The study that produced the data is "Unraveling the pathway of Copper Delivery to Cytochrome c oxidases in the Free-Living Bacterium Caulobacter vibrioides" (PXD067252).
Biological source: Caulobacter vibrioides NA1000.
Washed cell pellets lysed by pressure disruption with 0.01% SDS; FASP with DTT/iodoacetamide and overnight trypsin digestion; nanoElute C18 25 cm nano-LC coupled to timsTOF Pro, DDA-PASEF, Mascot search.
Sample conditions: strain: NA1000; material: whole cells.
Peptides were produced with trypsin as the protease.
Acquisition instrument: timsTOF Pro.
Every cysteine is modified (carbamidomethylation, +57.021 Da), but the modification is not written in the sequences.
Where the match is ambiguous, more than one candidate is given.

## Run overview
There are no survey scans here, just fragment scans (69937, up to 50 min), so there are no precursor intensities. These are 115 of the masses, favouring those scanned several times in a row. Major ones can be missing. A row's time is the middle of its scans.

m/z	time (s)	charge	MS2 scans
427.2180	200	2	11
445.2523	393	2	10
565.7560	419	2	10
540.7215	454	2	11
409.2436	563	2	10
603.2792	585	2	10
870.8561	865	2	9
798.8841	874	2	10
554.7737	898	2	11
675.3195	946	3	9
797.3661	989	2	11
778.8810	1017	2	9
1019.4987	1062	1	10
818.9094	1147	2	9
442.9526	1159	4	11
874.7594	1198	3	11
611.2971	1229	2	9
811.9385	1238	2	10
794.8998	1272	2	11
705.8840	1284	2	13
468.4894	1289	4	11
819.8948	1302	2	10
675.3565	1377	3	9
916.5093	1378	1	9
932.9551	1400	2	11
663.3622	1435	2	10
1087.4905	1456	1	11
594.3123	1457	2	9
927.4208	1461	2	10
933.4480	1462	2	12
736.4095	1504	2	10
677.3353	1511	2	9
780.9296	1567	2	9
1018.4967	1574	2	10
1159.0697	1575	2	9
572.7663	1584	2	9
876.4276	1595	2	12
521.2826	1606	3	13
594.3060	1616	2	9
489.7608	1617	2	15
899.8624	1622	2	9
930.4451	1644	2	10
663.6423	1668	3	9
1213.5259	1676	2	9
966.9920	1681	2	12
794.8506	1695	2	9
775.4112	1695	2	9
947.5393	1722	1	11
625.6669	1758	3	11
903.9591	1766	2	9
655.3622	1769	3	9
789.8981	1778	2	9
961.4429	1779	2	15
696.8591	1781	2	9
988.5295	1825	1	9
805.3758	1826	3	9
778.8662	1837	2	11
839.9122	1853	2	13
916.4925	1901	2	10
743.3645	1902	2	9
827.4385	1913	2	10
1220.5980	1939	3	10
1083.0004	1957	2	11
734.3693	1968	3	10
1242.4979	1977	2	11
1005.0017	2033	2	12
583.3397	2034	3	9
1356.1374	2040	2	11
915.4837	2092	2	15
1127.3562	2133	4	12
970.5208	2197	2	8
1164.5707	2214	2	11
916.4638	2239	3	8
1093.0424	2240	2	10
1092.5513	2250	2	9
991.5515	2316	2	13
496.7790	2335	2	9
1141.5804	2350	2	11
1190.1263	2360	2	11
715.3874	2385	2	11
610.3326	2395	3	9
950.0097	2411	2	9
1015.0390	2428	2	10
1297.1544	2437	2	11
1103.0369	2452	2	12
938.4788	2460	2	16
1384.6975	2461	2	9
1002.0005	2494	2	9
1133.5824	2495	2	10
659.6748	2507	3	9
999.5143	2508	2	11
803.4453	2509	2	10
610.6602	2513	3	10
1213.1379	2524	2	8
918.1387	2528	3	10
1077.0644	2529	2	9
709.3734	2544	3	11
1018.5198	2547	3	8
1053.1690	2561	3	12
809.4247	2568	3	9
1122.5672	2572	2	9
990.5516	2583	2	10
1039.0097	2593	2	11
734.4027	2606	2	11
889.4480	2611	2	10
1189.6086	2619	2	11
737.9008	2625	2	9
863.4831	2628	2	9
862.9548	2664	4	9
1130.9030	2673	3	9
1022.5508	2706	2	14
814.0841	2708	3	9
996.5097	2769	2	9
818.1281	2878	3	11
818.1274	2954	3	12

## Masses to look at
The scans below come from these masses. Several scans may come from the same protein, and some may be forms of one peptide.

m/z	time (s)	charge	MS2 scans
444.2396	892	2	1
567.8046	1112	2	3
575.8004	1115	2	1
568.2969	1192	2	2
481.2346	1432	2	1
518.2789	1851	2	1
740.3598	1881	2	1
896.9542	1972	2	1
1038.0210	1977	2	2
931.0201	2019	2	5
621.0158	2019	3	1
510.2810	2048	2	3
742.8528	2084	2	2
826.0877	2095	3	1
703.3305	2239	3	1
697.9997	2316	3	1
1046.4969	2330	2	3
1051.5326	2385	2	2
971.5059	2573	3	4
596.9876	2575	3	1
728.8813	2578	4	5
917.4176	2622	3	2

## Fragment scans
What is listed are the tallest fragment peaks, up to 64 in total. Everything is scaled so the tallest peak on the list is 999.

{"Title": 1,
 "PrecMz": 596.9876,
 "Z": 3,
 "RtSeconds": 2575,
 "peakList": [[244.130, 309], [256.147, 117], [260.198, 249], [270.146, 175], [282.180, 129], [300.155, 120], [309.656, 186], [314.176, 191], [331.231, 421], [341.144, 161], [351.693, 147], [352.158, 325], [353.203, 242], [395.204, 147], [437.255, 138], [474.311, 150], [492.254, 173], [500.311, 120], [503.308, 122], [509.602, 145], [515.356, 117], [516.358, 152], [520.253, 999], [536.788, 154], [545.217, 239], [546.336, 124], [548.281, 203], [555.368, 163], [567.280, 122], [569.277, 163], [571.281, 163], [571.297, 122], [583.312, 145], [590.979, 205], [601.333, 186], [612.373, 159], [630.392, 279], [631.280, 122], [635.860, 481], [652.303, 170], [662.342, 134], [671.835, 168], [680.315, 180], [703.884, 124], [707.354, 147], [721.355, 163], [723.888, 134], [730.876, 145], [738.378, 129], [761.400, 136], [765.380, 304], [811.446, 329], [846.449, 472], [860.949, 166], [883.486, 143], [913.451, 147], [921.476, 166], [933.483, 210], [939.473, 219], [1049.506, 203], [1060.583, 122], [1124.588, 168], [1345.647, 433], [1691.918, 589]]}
Candidates, best first:
* PAVDHPLADDKDIAALK [very strong, 99%]
From: Catalase-peroxidase (katG, O31066)
Marked peaks: 520.253 -> b5 | 1691.918 -> y16 | 846.449 -> y16^2+ | 331.231 -> y3 | 765.380 -> b15^2+ | 630.392 -> y6 | 260.198 -> y2 | 590.979 -> prec-18^3+ | 492.254 -> a5 | 571.281 -> b11-18^2+ | 721.355 -> b14-17^2+ | 612.373 -> y6-18 | 437.255 -> y8^2+ | 761.400 -> y14^2+ | 282.180 -> PLA internal | 703.884 -> y13^2+ | 300.155 -> b6-18^2+ | 515.356 -> y5

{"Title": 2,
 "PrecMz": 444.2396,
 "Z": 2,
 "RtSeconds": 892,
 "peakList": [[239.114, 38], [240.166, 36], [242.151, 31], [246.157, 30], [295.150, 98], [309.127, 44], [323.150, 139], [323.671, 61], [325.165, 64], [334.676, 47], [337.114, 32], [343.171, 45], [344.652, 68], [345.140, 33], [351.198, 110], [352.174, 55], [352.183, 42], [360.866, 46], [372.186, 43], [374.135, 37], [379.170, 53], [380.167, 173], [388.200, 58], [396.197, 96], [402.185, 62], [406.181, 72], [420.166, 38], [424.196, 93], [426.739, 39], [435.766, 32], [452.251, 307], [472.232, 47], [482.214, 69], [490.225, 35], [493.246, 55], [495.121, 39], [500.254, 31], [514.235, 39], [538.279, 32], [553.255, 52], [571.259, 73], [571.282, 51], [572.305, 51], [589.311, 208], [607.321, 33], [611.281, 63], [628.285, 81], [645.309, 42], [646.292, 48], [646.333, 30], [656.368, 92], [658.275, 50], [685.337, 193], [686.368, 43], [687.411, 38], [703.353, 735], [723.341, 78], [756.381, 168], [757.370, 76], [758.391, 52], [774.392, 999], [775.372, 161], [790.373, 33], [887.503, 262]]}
Candidates, best first:
* IAGGHTFGK [very strong, 99%]
From: Catalase-peroxidase (katG, O31066)
Marked peaks: 774.392 -> y8 | 703.353 -> y7 | 452.251 -> y4 | 589.311 -> y5 | 685.337 -> y7-18 | 756.381 -> y8-18 | 323.150 -> AGGH internal | 757.370 -> y8-17 | 323.671 -> y6^2+ | 343.171 -> y7-18^2+ | 352.183 -> y7^2+ | 239.114 -> HT internal | 242.151 -> b3 | 646.333 -> y6

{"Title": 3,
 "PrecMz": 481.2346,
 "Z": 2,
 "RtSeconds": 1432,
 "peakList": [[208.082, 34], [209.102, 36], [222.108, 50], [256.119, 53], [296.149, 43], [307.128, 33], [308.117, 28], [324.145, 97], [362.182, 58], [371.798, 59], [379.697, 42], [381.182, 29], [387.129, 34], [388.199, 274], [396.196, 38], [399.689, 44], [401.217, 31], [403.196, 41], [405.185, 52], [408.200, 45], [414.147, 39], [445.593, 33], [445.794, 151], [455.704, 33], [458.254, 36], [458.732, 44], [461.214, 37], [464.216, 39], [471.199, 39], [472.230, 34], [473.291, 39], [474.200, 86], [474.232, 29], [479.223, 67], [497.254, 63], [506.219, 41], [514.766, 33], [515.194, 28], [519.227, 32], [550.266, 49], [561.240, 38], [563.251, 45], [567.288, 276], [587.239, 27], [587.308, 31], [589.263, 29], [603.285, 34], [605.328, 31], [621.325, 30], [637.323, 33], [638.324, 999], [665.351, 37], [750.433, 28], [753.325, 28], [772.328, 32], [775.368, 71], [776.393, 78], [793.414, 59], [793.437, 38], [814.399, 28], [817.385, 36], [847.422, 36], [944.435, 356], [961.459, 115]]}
Candidates, best first:
* WHAAGTYR [very weak, 30%]
From: Catalase-peroxidase (katG, O31066), if the peptide is right
Marked peaks: 638.324 -> y6 | 567.288 -> y5 | 388.199 -> y7^2+ | 961.459 -> prec | 324.145 -> b2 | 479.223 -> y4-17 | 550.266 -> y5-17 | 296.149 -> a2 | 209.102 -> HA internal | 472.230 -> prec-18^2+

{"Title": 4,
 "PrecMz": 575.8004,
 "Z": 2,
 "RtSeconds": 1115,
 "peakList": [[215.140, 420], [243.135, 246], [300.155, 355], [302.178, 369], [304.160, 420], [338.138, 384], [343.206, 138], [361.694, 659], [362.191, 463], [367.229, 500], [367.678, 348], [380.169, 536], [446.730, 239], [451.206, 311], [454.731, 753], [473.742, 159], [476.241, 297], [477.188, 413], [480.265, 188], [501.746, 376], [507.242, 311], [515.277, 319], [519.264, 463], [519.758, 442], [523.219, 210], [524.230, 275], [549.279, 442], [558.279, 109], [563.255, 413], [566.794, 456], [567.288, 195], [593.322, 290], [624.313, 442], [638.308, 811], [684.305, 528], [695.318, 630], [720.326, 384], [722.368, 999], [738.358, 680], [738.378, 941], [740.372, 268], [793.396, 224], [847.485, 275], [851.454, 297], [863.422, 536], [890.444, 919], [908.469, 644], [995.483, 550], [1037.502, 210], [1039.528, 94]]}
Candidates, best first:
* LEGLNQHSPR [very strong, 99%]
From: a variant or close relative of Catalase-peroxidase (katG, O31066)
Marked peaks: 890.444 -> y8-18 | 638.308 -> b6-17 | 454.731 -> y8^2+ | 738.358 -> y6 | 908.469 -> y8 | 380.169 -> NQH internal | 519.264 -> y9^2+ | 566.794 -> prec-18^2+ | 624.313 -> y5 | 215.140 -> a2 | 300.155 -> b3 | 851.454 -> y7 | 243.135 -> b2 | 1037.502 -> y9 | 567.288 -> prec-17^2+

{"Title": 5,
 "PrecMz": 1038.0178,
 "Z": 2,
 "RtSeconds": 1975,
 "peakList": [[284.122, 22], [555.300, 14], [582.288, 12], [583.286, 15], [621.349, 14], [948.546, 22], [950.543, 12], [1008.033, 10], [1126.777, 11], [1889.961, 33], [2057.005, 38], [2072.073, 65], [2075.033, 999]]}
Candidates, best first:
* NAPADIPDAFDPNKTHVPR [weak, 60%]
From: Catalase-peroxidase (katG, O31066), if the peptide is right
Marked peaks: 2075.033 -> prec | 1889.961 -> y17 | 948.546 -> y8 | 582.288 -> b6

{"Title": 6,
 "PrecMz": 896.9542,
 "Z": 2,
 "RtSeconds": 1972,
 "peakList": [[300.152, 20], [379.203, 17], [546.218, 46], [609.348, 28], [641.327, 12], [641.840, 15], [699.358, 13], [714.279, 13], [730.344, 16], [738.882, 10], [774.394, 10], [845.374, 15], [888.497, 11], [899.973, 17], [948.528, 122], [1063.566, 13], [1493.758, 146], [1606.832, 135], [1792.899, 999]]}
Candidates, best first:
* ADIPDAFDPNKTHVPR [strong, 90%]
From: Catalase-peroxidase (katG, O31066)
Marked peaks: 1792.899 -> prec | 1493.758 -> y13 | 1606.832 -> y14 | 948.528 -> y8 | 546.218 -> PDAFD internal | 609.348 -> y5 | 300.152 -> b3 | 379.203 -> b4-18 | 730.344 -> b7 | 845.374 -> b8 | 1063.566 -> y9 | 641.327 -> y11^2+

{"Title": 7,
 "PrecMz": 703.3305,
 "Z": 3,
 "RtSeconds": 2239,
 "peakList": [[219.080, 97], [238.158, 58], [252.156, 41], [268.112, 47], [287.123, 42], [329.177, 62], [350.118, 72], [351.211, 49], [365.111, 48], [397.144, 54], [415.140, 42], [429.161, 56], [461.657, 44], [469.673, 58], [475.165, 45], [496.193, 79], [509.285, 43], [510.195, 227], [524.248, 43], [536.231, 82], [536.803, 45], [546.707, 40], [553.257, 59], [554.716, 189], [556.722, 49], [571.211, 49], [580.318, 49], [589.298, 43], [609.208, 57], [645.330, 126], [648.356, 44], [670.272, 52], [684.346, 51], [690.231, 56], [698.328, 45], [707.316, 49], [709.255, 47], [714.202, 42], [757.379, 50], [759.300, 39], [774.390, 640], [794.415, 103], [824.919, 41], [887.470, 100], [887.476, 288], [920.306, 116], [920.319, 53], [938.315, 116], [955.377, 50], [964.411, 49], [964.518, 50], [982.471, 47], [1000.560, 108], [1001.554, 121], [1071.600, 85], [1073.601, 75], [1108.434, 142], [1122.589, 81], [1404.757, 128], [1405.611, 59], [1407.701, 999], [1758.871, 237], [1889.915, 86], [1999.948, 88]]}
Candidates, best first:
* M(+15.99)AMNDEETVALIAGGHTFGK [strong, 85%]
* MAM(+15.99)NDEETVALIAGGHTFGK [very weak, 5%]
The peaks do not settle the modification site.
From: Catalase-peroxidase (katG, O31066)
Marked peaks, taking the likeliest candidate: 774.390 -> y8 | 887.476 -> y9 | 1758.871 -> y17 | 1108.434 -> b10 | 938.315 -> b8 | 1000.560 -> y10 | 219.080 -> b2 | 1889.915 -> y18 | 1071.600 -> y11 | 350.118 -> b3 | 1405.611 -> b13 | 690.231 -> b6-18 | 920.319 -> b8-18 | 475.165 -> DEET internal | 589.298 -> y5

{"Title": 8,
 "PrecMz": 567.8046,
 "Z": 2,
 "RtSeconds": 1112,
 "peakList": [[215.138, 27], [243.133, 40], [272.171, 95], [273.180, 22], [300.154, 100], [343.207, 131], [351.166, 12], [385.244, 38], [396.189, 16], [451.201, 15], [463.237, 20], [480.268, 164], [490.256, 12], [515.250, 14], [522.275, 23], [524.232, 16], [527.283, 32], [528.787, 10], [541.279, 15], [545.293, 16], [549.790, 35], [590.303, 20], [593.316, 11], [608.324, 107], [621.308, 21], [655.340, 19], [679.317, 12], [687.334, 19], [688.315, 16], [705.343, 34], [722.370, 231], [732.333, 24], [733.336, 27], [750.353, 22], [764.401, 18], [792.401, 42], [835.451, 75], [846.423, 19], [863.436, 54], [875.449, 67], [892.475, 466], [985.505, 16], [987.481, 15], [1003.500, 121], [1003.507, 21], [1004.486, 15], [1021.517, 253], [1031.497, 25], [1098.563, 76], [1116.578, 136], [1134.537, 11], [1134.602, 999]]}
Candidates, best first:
* LEGLNQHAPR [very strong, 99%]
From: Catalase-peroxidase (katG, O31066)
Marked peaks: 1134.602 -> prec | 892.475 -> y8 | 1021.517 -> y9 | 722.370 -> y6 | 480.268 -> y4 | 343.207 -> y3 | 608.324 -> y5 | 300.154 -> b3 | 272.171 -> y2 | 835.451 -> y7 | 875.449 -> y8-17 | 863.436 -> b8 | 792.401 -> b7 | 243.133 -> b2 | 705.343 -> y6-17 | 527.283 -> b5 | 215.138 -> a2 | 1003.507 -> y9-18 | 463.237 -> y4-17 | 655.340 -> b6 | 764.401 -> a7 | 451.201 -> NQHA internal | 1004.486 -> y9-17

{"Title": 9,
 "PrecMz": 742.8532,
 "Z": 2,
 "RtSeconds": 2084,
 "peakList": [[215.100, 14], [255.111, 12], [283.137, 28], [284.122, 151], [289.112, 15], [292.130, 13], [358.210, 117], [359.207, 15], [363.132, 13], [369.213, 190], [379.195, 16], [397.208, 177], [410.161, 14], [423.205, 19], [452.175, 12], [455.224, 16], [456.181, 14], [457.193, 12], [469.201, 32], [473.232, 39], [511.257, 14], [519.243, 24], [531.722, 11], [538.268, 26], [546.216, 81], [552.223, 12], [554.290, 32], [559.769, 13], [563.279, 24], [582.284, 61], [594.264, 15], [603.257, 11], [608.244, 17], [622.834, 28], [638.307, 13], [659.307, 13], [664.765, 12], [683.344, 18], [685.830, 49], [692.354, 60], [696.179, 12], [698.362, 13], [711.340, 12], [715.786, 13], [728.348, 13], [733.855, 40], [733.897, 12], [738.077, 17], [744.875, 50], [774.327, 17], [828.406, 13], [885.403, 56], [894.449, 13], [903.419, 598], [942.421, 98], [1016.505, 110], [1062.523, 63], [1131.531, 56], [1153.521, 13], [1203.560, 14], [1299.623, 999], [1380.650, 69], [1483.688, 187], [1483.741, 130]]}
Candidates, best first:
* NAPADIPDAFDPNK [very strong, 99%]
From: Catalase-peroxidase (katG, O31066)
Marked peaks: 1299.623 -> y12 | 903.419 -> y8 | 397.208 -> PADI internal | 284.122 -> PAD internal | 358.210 -> y3 | 1016.505 -> y9 | 546.216 -> PDAFD internal | 582.284 -> b6 | 1131.531 -> y10 | 885.403 -> y8-18 | 685.830 -> y13^2+ | 733.855 -> prec-18^2+ | 473.232 -> y4 | 554.290 -> a6 | 469.201 -> b5 | 283.137 -> b3 | 455.224 -> y4-18 | 452.175 -> b5-17

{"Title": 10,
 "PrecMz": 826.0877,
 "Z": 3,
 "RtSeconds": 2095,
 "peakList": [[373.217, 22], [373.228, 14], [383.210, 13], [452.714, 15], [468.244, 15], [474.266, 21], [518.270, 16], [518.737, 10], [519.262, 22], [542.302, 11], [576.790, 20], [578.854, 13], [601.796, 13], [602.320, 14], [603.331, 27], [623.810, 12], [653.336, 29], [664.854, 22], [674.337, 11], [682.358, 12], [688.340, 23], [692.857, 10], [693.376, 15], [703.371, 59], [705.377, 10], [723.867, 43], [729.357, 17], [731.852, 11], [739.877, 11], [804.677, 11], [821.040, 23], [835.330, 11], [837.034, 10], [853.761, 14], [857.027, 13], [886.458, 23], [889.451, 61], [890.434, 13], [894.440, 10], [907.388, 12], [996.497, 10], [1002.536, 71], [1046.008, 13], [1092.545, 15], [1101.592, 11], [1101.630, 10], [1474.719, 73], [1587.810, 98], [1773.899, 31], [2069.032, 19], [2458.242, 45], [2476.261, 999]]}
Candidates, best first:
* HGTGKGPDAITGGPEVIWTQTPTR [strong, 90%]
From: Catalase-peroxidase (katG, O31066)
Marked peaks: 2476.261 -> prec | 1587.810 -> b17 | 1474.719 -> b16 | 1002.536 -> y8 | 889.451 -> y7 | 703.371 -> y6 | 1773.899 -> b18 | 688.340 -> b15^2+ | 373.217 -> y3 | 474.266 -> y4 | 729.357 -> b16-17^2+ | 518.270 -> b11^2+ | 1092.545 -> b12 | 602.320 -> y5 | 623.810 -> b14^2+ | 1101.592 -> y9 | 542.302 -> y9-18^2+ | 692.857 -> y12^2+

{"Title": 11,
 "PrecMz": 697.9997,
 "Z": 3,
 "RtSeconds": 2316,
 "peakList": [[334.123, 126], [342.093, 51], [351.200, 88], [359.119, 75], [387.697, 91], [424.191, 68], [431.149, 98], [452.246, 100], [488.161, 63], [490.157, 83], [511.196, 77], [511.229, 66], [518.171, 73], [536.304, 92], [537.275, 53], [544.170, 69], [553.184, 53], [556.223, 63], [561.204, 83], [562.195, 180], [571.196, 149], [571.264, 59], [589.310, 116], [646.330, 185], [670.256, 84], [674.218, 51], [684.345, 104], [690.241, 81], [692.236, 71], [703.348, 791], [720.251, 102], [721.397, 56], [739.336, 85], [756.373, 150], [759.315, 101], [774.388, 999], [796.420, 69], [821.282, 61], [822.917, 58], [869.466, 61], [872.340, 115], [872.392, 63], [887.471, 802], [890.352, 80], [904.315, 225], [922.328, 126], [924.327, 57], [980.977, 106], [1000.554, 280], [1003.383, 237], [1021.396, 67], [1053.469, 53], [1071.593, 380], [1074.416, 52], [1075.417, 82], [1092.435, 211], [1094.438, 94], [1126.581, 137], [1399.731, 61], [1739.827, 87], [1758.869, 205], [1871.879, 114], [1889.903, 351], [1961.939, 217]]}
Against scan 7, the neutral mass is about 15.99 Da lighter. Shared peaks include that scan's y5, y8, y9, y10, y11, y17 and y18. Moved by the same mass: that scan's b3 to 334.123, b8 to 922.328, b10 to 1092.435.
Candidates, best first:
* MAMNDEETVALIAGGHTFGK [very strong, 99%]
From: Catalase-peroxidase (katG, O31066)
Marked peaks: 774.388 -> y8 | 887.471 -> y9 | 703.348 -> y7 | 1071.593 -> y11 | 1889.903 -> y18 | 1000.554 -> y10 | 1003.383 -> b9-18 | 904.315 -> b8-18 | 1092.435 -> b10 | 1758.869 -> y17 | 646.330 -> y6 | 756.373 -> y8-18 | 334.123 -> b3 | 922.328 -> b8 | 589.310 -> y5 | 1871.879 -> y18-18 | 980.977 -> y19^2+ | 452.246 -> y4 | 536.304 -> y11^2+ | 387.697 -> y8^2+ | 351.200 -> y3 | 490.157 -> MNDE internal | 1075.417 -> b10-17 | 359.119 -> NDE internal | 692.236 -> b6 | 1021.396 -> b9 | 488.161 -> NDEE internal | 821.282 -> b7 | 869.466 -> y9-18 | 822.917 -> y16^2+ | 1074.416 -> b10-18 | 674.218 -> b6-18

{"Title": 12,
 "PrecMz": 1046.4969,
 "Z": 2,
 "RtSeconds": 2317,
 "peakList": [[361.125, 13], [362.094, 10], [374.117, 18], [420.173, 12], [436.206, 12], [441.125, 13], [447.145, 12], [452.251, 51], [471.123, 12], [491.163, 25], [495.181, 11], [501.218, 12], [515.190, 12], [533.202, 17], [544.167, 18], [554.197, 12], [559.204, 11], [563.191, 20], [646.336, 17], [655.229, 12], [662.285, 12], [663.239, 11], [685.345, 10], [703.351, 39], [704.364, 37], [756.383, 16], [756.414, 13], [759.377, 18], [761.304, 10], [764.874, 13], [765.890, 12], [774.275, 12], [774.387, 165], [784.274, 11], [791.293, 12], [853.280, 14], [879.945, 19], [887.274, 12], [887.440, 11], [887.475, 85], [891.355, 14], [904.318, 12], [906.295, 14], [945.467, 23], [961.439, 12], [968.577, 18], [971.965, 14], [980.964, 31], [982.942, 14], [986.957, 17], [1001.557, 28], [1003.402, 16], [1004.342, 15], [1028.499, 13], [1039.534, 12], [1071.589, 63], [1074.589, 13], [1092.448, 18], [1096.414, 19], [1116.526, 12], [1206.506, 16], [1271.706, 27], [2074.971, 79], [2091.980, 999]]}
The same neutral mass as scan 11, in a different charge state and at about the same time. The peaks in common include that scan's b10, y4, y6, y7, y8, y9, y11 and y19^2+.
Candidates, best first:
* MAMNDEETVALIAGGHTFGK [very strong, 99%]
From: Catalase-peroxidase (katG, O31066)
Marked peaks: 2091.980 -> prec | 774.387 -> y8 | 887.475 -> y9 | 1071.589 -> y11 | 452.251 -> y4 | 703.351 -> y7 | 980.964 -> y19^2+ | 1271.706 -> y13 | 945.467 -> y18^2+ | 563.191 -> b5 | 879.945 -> y17^2+ | 1092.448 -> b10 | 374.117 -> DEE internal | 646.336 -> y6 | 756.383 -> y8-18 | 1003.402 -> b9-18 | 971.965 -> y19-18^2+ | 904.318 -> b8-18 | 685.345 -> y7-18

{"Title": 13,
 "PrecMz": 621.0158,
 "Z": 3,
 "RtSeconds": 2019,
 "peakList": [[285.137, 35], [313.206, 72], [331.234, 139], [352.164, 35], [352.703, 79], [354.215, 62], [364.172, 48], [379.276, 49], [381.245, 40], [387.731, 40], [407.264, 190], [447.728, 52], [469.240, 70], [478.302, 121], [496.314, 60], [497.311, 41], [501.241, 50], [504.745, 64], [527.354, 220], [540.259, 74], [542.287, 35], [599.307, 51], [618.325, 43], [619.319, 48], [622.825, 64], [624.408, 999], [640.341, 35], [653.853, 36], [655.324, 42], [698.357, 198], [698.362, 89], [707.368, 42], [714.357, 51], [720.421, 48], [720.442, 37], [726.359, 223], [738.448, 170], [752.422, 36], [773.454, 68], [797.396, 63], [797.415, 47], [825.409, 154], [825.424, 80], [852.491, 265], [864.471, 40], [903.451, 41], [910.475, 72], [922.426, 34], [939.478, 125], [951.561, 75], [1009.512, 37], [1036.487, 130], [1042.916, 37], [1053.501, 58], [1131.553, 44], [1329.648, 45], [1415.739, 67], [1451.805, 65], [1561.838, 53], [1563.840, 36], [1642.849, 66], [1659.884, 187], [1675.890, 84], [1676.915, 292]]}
Candidates, best first:
* LAPQKDWAVNNPPVLAK [very strong, 99%]
From: Catalase-peroxidase (katG, O31066)
Marked peaks: 624.408 -> y6 | 1676.915 -> y15 | 852.491 -> y8 | 726.359 -> PQKDWA internal | 527.354 -> y5 | 407.264 -> PPVL internal | 1659.884 -> y15-17 | 738.448 -> y7 | 331.234 -> y3 | 478.302 -> PPVLA internal | 951.561 -> y9 | 910.475 -> b8 | 469.240 -> PQKD internal | 1451.805 -> y13 | 354.215 -> PQK internal | 1561.838 -> y14-18 | 619.319 -> b11^2+ | 707.368 -> b13-18^2+ | 653.853 -> y12-17^2+

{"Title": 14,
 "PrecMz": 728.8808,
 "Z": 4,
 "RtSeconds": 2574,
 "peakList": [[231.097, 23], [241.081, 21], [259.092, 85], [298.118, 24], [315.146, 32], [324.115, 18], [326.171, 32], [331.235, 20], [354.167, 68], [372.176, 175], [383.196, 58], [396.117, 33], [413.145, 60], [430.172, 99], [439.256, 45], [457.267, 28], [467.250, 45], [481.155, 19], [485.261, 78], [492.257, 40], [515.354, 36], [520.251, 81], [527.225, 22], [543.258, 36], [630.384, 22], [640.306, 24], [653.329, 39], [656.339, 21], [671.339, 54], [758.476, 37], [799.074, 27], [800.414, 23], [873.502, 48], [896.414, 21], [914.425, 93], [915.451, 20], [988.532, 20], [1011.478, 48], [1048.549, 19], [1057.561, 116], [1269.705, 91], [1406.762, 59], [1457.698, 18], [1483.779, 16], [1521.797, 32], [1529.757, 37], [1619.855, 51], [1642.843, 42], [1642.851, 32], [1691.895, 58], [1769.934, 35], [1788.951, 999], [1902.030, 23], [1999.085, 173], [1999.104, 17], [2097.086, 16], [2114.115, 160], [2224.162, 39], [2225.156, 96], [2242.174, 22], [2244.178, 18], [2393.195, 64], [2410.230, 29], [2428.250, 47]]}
Relative to scan 1, this peptide measures about 1123.55 Da heavier. Recurring here: that scan's y3, y5, y6 and y16.
Candidates, best first:
* EELIWQDPIPAVDHPLADDKDIAALK [very strong, 99%]
From: Catalase-peroxidase (katG, O31066)
Marked peaks: 1788.951 -> y17 | 372.176 -> b3 | 1999.085 -> y19 | 2114.115 -> y20 | 1057.561 -> y20^2+ | 430.172 -> WQD internal | 2225.156 -> y21-17 | 914.425 -> b7 | 1269.705 -> y12 | 259.092 -> b2 | 520.251 -> PAVDH internal | 485.261 -> b4 | 354.167 -> b3-18 | 1406.762 -> y13 | 1691.895 -> y16 | 383.196 -> PAVD internal | 671.339 -> b5 | 1011.478 -> b8 | 873.502 -> y8 | 2428.250 -> y22 | 467.250 -> b4-18 | 2224.162 -> y21-18 | 653.329 -> b5-18 | 758.476 -> y7 | 515.354 -> y5 | 543.258 -> IWQD internal | 315.146 -> WQ internal | 1521.797 -> y14 | 326.171 -> DPI internal | 2410.230 -> y22-18 | 457.267 -> a4 | 231.097 -> a2 | 1902.030 -> y18 | 2242.174 -> y21 | 527.225 -> WQDP internal | 630.384 -> y6 | 241.081 -> b2-18 | 896.414 -> b7-18 | 988.532 -> y9 | 331.235 -> y3 | 1048.549 -> y20-18^2+ | 2097.086 -> y20-17

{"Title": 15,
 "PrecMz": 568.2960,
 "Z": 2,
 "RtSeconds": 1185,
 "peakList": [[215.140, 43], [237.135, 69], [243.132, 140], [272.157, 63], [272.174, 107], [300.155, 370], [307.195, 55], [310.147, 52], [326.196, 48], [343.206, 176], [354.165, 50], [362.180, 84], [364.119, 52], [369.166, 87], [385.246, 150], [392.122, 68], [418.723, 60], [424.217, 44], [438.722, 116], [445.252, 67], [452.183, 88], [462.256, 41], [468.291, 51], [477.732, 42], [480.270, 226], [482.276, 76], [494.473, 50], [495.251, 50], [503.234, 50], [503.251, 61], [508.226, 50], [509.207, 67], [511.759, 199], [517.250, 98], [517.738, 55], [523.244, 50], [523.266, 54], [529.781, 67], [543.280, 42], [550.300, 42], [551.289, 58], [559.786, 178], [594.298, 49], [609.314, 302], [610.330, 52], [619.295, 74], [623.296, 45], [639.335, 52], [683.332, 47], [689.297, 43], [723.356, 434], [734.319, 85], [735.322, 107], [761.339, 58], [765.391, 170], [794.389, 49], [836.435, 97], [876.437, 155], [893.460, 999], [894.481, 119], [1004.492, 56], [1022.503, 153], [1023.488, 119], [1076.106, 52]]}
Compared with scan 8, this peptide measures about 0.98 Da heavier. Recurring here: that scan's b2, b3, y2, y3 and y4. Shifted by that mass: that scan's y5 to 609.314, y6 to 723.356, y7 to 836.435, y8 to 893.460, y9 to 1022.503.
Candidates, best first:
* LEGLNQ(+0.98)HAPR [very strong, 98%]
From: Catalase-peroxidase (katG, O31066)
Marked peaks: 893.460 -> y8 | 723.356 -> y6 | 300.155 -> b3 | 609.314 -> y5 | 480.270 -> y4 | 511.759 -> y9^2+ | 559.786 -> prec-17^2+ | 343.206 -> y3 | 876.437 -> y8-17 | 1022.503 -> y9 | 243.132 -> b2 | 438.722 -> y8-17^2+ | 272.174 -> y2 | 836.435 -> y7 | 362.180 -> y6^2+ | 272.157 -> a3 | 418.723 -> y7^2+ | 1004.492 -> y9-18 | 503.234 -> y9-17^2+ | 215.140 -> a2 | 462.256 -> y4-18

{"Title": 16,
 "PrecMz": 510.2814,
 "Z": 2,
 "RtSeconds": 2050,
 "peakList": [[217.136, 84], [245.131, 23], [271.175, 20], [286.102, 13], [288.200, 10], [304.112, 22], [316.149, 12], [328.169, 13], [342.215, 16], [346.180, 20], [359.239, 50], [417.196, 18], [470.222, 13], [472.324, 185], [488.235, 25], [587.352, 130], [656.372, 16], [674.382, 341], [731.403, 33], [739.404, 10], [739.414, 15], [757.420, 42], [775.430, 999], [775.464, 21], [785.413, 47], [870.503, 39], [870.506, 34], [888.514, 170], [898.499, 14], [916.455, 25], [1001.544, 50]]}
Candidates, best first:
* MLTSDLALR [very strong, 99%]
From: Catalase-peroxidase (katG, O31066)
Marked peaks: 775.430 -> y7 | 674.382 -> y6 | 472.324 -> y4 | 888.514 -> y8 | 587.352 -> y5 | 217.136 -> a2 | 359.239 -> y3 | 757.420 -> y7-18 | 870.503 -> y8-18 | 245.131 -> b2 | 304.112 -> TSD internal | 346.180 -> b3 | 271.175 -> y2-17 | 417.196 -> LTSD internal | 342.215 -> y3-17 | 656.372 -> y6-18 | 328.169 -> b3-18 | 286.102 -> TSD-18 internal | 316.149 -> SDL internal | 288.200 -> y2

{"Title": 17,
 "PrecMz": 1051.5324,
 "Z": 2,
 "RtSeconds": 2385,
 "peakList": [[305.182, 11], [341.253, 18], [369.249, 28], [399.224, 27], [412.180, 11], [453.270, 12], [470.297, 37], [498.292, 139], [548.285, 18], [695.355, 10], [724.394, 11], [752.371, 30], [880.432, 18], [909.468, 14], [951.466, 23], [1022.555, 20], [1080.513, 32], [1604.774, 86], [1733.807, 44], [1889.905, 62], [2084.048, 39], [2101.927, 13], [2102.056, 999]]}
Candidates, best first:
* LVGVEPEGGAIEAQGFGWASK [very strong, 99%]
From: Catalase-peroxidase (katG, O31066)
Marked peaks: 2102.056 -> prec | 498.292 -> b5 | 1604.774 -> y16 | 1889.905 -> y19 | 1733.807 -> y17 | 470.297 -> a5 | 1080.513 -> y10 | 752.371 -> y7 | 369.249 -> b4 | 951.466 -> y9 | 1022.555 -> b11 | 548.285 -> y5 | 880.432 -> y8 | 341.253 -> a4 | 909.468 -> b10 | 724.394 -> b7 | 305.182 -> y3 | 412.180 -> PEGGA internal | 695.355 -> y6

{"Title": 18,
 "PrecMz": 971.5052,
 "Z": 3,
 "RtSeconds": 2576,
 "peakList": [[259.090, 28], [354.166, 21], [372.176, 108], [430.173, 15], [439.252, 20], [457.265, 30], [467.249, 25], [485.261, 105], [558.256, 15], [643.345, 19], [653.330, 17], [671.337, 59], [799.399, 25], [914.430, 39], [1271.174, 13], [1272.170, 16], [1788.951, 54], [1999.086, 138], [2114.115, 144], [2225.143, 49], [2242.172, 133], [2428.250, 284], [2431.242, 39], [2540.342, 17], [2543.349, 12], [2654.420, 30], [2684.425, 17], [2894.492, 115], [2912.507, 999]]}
Same neutral mass as scan 14, in a different charge state and at about the same time. Recurring here: scan 14's b4, b5, b7, y17, y19, y20, y21 and y22.
Candidates, best first:
* EELIWQDPIPAVDHPLADDKDIAALK [strong, 90%]
From: Catalase-peroxidase (katG, O31066)
Marked peaks: 2912.507 -> prec | 2428.250 -> y22 | 2114.115 -> y20 | 1999.086 -> y19 | 2242.172 -> y21 | 372.176 -> b3 | 485.261 -> b4 | 671.337 -> b5 | 1788.951 -> y17 | 2225.143 -> y21-17 | 914.430 -> b7 | 2654.420 -> y24 | 457.265 -> a4 | 259.090 -> b2 | 799.399 -> b6 | 467.249 -> b4-18 | 354.166 -> b3-18 | 643.345 -> a5 | 653.330 -> b5-18 | 430.173 -> WQD internal | 1271.174 -> y23^2+

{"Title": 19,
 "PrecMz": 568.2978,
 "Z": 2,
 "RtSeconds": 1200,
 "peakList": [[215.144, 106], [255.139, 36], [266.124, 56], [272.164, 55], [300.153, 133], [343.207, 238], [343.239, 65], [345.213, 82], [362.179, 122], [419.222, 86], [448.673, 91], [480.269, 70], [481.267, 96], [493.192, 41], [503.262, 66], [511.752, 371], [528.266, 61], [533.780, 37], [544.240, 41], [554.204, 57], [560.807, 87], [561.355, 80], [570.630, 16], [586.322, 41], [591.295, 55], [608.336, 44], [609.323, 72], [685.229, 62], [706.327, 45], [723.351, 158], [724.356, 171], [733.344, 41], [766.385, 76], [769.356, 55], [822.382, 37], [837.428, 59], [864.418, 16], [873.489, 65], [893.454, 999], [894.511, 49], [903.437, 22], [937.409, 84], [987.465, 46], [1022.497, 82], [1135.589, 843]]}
The same precursor as scan 15 and at about the same time. A modification may sit on another residue here, which would move the fragments between the two sites. Recurring here: scan 15's b3, y3, y4, y6, y6^2+, y8, y9 and y9^2+.
Candidates, best first:
* LEGLN(+0.98)QHAPR [strong, 85%]
* LEGLNQ(+0.98)HAPR [very weak, 10%]
The peaks do not settle the modification site.
From: Catalase-peroxidase (katG, O31066)
Marked peaks, taking the likeliest candidate: 893.454 -> y8 | 511.752 -> y9^2+ | 343.207 -> y3 | 723.351 -> y6 | 300.153 -> b3 | 362.179 -> y6^2+ | 1022.497 -> y9 | 480.269 -> y4 | 528.266 -> b5 | 266.124 -> QH internal | 591.295 -> y5-17 | 706.327 -> y6-17 | 864.418 -> b8

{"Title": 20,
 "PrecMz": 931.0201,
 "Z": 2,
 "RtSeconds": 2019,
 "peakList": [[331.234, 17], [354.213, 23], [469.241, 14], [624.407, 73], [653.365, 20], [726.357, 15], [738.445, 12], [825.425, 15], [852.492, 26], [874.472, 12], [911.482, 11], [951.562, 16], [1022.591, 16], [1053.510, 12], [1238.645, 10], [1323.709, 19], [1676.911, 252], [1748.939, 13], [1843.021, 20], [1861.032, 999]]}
Same neutral mass as scan 13, in a different charge state and at about the same time. Recurring here: scan 13's y3, y6, y7, y8, y9 and y15.
Candidates, best first:
* LAPQKDWAVNNPPVLAK [very strong, 99%]
From: Catalase-peroxidase (katG, O31066)
Marked peaks: 1861.032 -> prec | 1676.911 -> y15 | 624.407 -> y6 | 852.492 -> y8 | 354.213 -> PQK internal | 653.365 -> b6 | 1323.709 -> y12 | 331.234 -> y3 | 1022.591 -> y10 | 951.562 -> y9 | 726.357 -> PQKDWA internal | 469.241 -> PQKD internal | 738.445 -> y7 | 874.472 -> y16^2+

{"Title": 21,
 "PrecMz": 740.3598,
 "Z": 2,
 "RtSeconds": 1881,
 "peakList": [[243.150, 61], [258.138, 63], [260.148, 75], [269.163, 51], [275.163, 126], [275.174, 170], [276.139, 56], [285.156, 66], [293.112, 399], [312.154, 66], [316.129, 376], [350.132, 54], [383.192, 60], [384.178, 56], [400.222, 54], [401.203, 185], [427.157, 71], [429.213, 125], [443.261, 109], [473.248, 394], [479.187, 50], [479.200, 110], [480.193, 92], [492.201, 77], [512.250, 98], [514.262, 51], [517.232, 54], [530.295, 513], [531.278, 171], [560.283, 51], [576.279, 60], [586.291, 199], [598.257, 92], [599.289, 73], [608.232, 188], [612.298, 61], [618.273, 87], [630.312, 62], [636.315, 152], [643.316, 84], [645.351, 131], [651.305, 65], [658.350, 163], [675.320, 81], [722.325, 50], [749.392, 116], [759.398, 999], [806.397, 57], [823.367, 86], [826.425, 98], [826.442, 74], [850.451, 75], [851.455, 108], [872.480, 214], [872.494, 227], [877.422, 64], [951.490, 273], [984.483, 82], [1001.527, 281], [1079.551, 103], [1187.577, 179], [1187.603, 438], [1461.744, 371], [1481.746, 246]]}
Candidates, best first:
* YEWELTQSPAGAK [very strong, 99%]
From: Catalase-peroxidase (katG, O31066)
Marked peaks: 759.398 -> y8 | 530.295 -> y6 | 1187.603 -> y11 | 293.112 -> b2 | 1001.527 -> y10 | 872.480 -> y9 | 608.232 -> b4 | 275.174 -> y3 | 658.350 -> y7 | 429.213 -> WEL internal | 443.261 -> y5 | 479.187 -> b3

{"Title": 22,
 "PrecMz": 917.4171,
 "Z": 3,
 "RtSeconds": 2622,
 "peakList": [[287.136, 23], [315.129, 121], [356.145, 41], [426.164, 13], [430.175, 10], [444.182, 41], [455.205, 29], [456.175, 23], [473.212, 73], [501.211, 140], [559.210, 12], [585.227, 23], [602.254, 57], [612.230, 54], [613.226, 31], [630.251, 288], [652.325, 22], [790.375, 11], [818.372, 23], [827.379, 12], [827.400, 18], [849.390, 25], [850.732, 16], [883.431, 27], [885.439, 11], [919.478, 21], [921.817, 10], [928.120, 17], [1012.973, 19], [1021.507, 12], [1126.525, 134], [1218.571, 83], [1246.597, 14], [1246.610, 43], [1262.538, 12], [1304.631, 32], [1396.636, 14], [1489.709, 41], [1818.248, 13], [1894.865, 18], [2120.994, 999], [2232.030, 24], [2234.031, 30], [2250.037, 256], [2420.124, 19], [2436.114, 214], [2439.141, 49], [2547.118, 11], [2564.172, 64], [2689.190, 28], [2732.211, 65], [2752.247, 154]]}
Candidates, best first:
* ADQWEPEELYWGPESTWLDDKR [strong, 90%]
From: Catalase-peroxidase (katG, O31066)
Marked peaks: 2120.994 -> y17 | 630.251 -> b5 | 2250.037 -> y18 | 2436.114 -> y19 | 501.211 -> b4 | 315.129 -> b3 | 1218.571 -> y19^2+ | 473.212 -> a4 | 2564.172 -> y20 | 602.254 -> a5 | 1246.610 -> y10 | 356.145 -> EPE internal | 1489.709 -> y12 | 613.226 -> b5-17 | 883.431 -> y14^2+ | 2232.030 -> y18-18 | 818.372 -> y13-17^2+ | 287.136 -> a3 | 430.175 -> DQW internal

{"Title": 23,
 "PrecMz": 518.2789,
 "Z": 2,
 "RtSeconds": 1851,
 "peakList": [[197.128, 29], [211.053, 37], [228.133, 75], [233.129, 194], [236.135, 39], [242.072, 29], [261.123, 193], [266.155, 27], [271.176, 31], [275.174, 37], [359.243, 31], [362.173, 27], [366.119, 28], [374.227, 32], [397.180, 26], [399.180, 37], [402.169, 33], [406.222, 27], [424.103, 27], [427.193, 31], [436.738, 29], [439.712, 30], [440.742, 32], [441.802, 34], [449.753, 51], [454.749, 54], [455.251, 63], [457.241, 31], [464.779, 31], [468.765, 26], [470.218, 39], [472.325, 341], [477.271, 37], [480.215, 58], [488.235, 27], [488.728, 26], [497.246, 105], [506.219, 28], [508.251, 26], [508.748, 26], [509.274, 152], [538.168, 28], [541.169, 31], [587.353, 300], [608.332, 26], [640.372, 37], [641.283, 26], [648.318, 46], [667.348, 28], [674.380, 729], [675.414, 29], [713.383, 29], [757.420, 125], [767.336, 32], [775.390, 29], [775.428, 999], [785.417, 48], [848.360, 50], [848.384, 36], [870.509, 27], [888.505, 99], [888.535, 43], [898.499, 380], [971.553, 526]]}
Compared with scan 16, the neutral mass is about 16.00 Da heavier. The peaks in common include that scan's y3, y4, y5, y6, y7 and y8. Shifted by that mass: that scan's b2 to 261.123, b3 to 362.173.
Candidates, best first:
* M(+15.99)LTSDLALR [very strong, 99%]
From: Catalase-peroxidase (katG, O31066)
Marked peaks: 775.428 -> y7 | 674.380 -> y6 | 472.325 -> y4 | 587.353 -> y5 | 233.129 -> a2 | 261.123 -> b2 | 509.274 -> prec-18^2+ | 757.420 -> y7-18 | 888.505 -> y8 | 271.176 -> y2-17 | 359.243 -> y3 | 197.128 -> b2-64 | 362.173 -> b3 | 870.509 -> y8-18

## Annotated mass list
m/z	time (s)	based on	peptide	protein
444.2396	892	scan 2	IAGGHTFGK	katG
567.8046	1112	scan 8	LEGLNQHAPR	katG
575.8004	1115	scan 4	LEGLNQHSPR	a variant or close relative of katG
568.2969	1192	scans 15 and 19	LEGLNQ(+0.98)HAPR	katG
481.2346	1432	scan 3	WHAAGTYR (only a guess)	katG, if the peptide is right
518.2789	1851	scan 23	M(+15.99)LTSDLALR	katG
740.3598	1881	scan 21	YEWELTQSPAGAK	katG
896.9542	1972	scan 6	ADIPDAFDPNKTHVPR	katG
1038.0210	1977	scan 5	NAPADIPDAFDPNKTHVPR (uncertain)	katG, if the peptide is right
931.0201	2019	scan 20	LAPQKDWAVNNPPVLAK	katG
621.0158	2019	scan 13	LAPQKDWAVNNPPVLAK	katG
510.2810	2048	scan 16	MLTSDLALR	katG
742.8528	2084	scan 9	NAPADIPDAFDPNK	katG
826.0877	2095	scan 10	HGTGKGPDAITGGPEVIWTQTPTR	katG
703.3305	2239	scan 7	M(+15.99)AMNDEETVALIAGGHTFGK (site uncertain)	katG
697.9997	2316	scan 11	MAMNDEETVALIAGGHTFGK	katG
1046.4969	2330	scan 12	MAMNDEETVALIAGGHTFGK	katG
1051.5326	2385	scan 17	LVGVEPEGGAIEAQGFGWASK	katG
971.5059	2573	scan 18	EELIWQDPIPAVDHPLADDKDIAALK	katG
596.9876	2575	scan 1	PAVDHPLADDKDIAALK	katG
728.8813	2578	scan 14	EELIWQDPIPAVDHPLADDKDIAALK	katG
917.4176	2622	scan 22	ADQWEPEELYWGPESTWLDDKR	katG

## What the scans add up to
- Scans 1, 2, 4, 6, 7, 8, 9, 10, 11, 12, 13, 14, 15, 16, 17, 18, 19, 20, 21, 22 and 23: 14 peptides of Catalase-peroxidase (katG, O31066) or of its close relatives. Scans 3 and 5 may belong here too.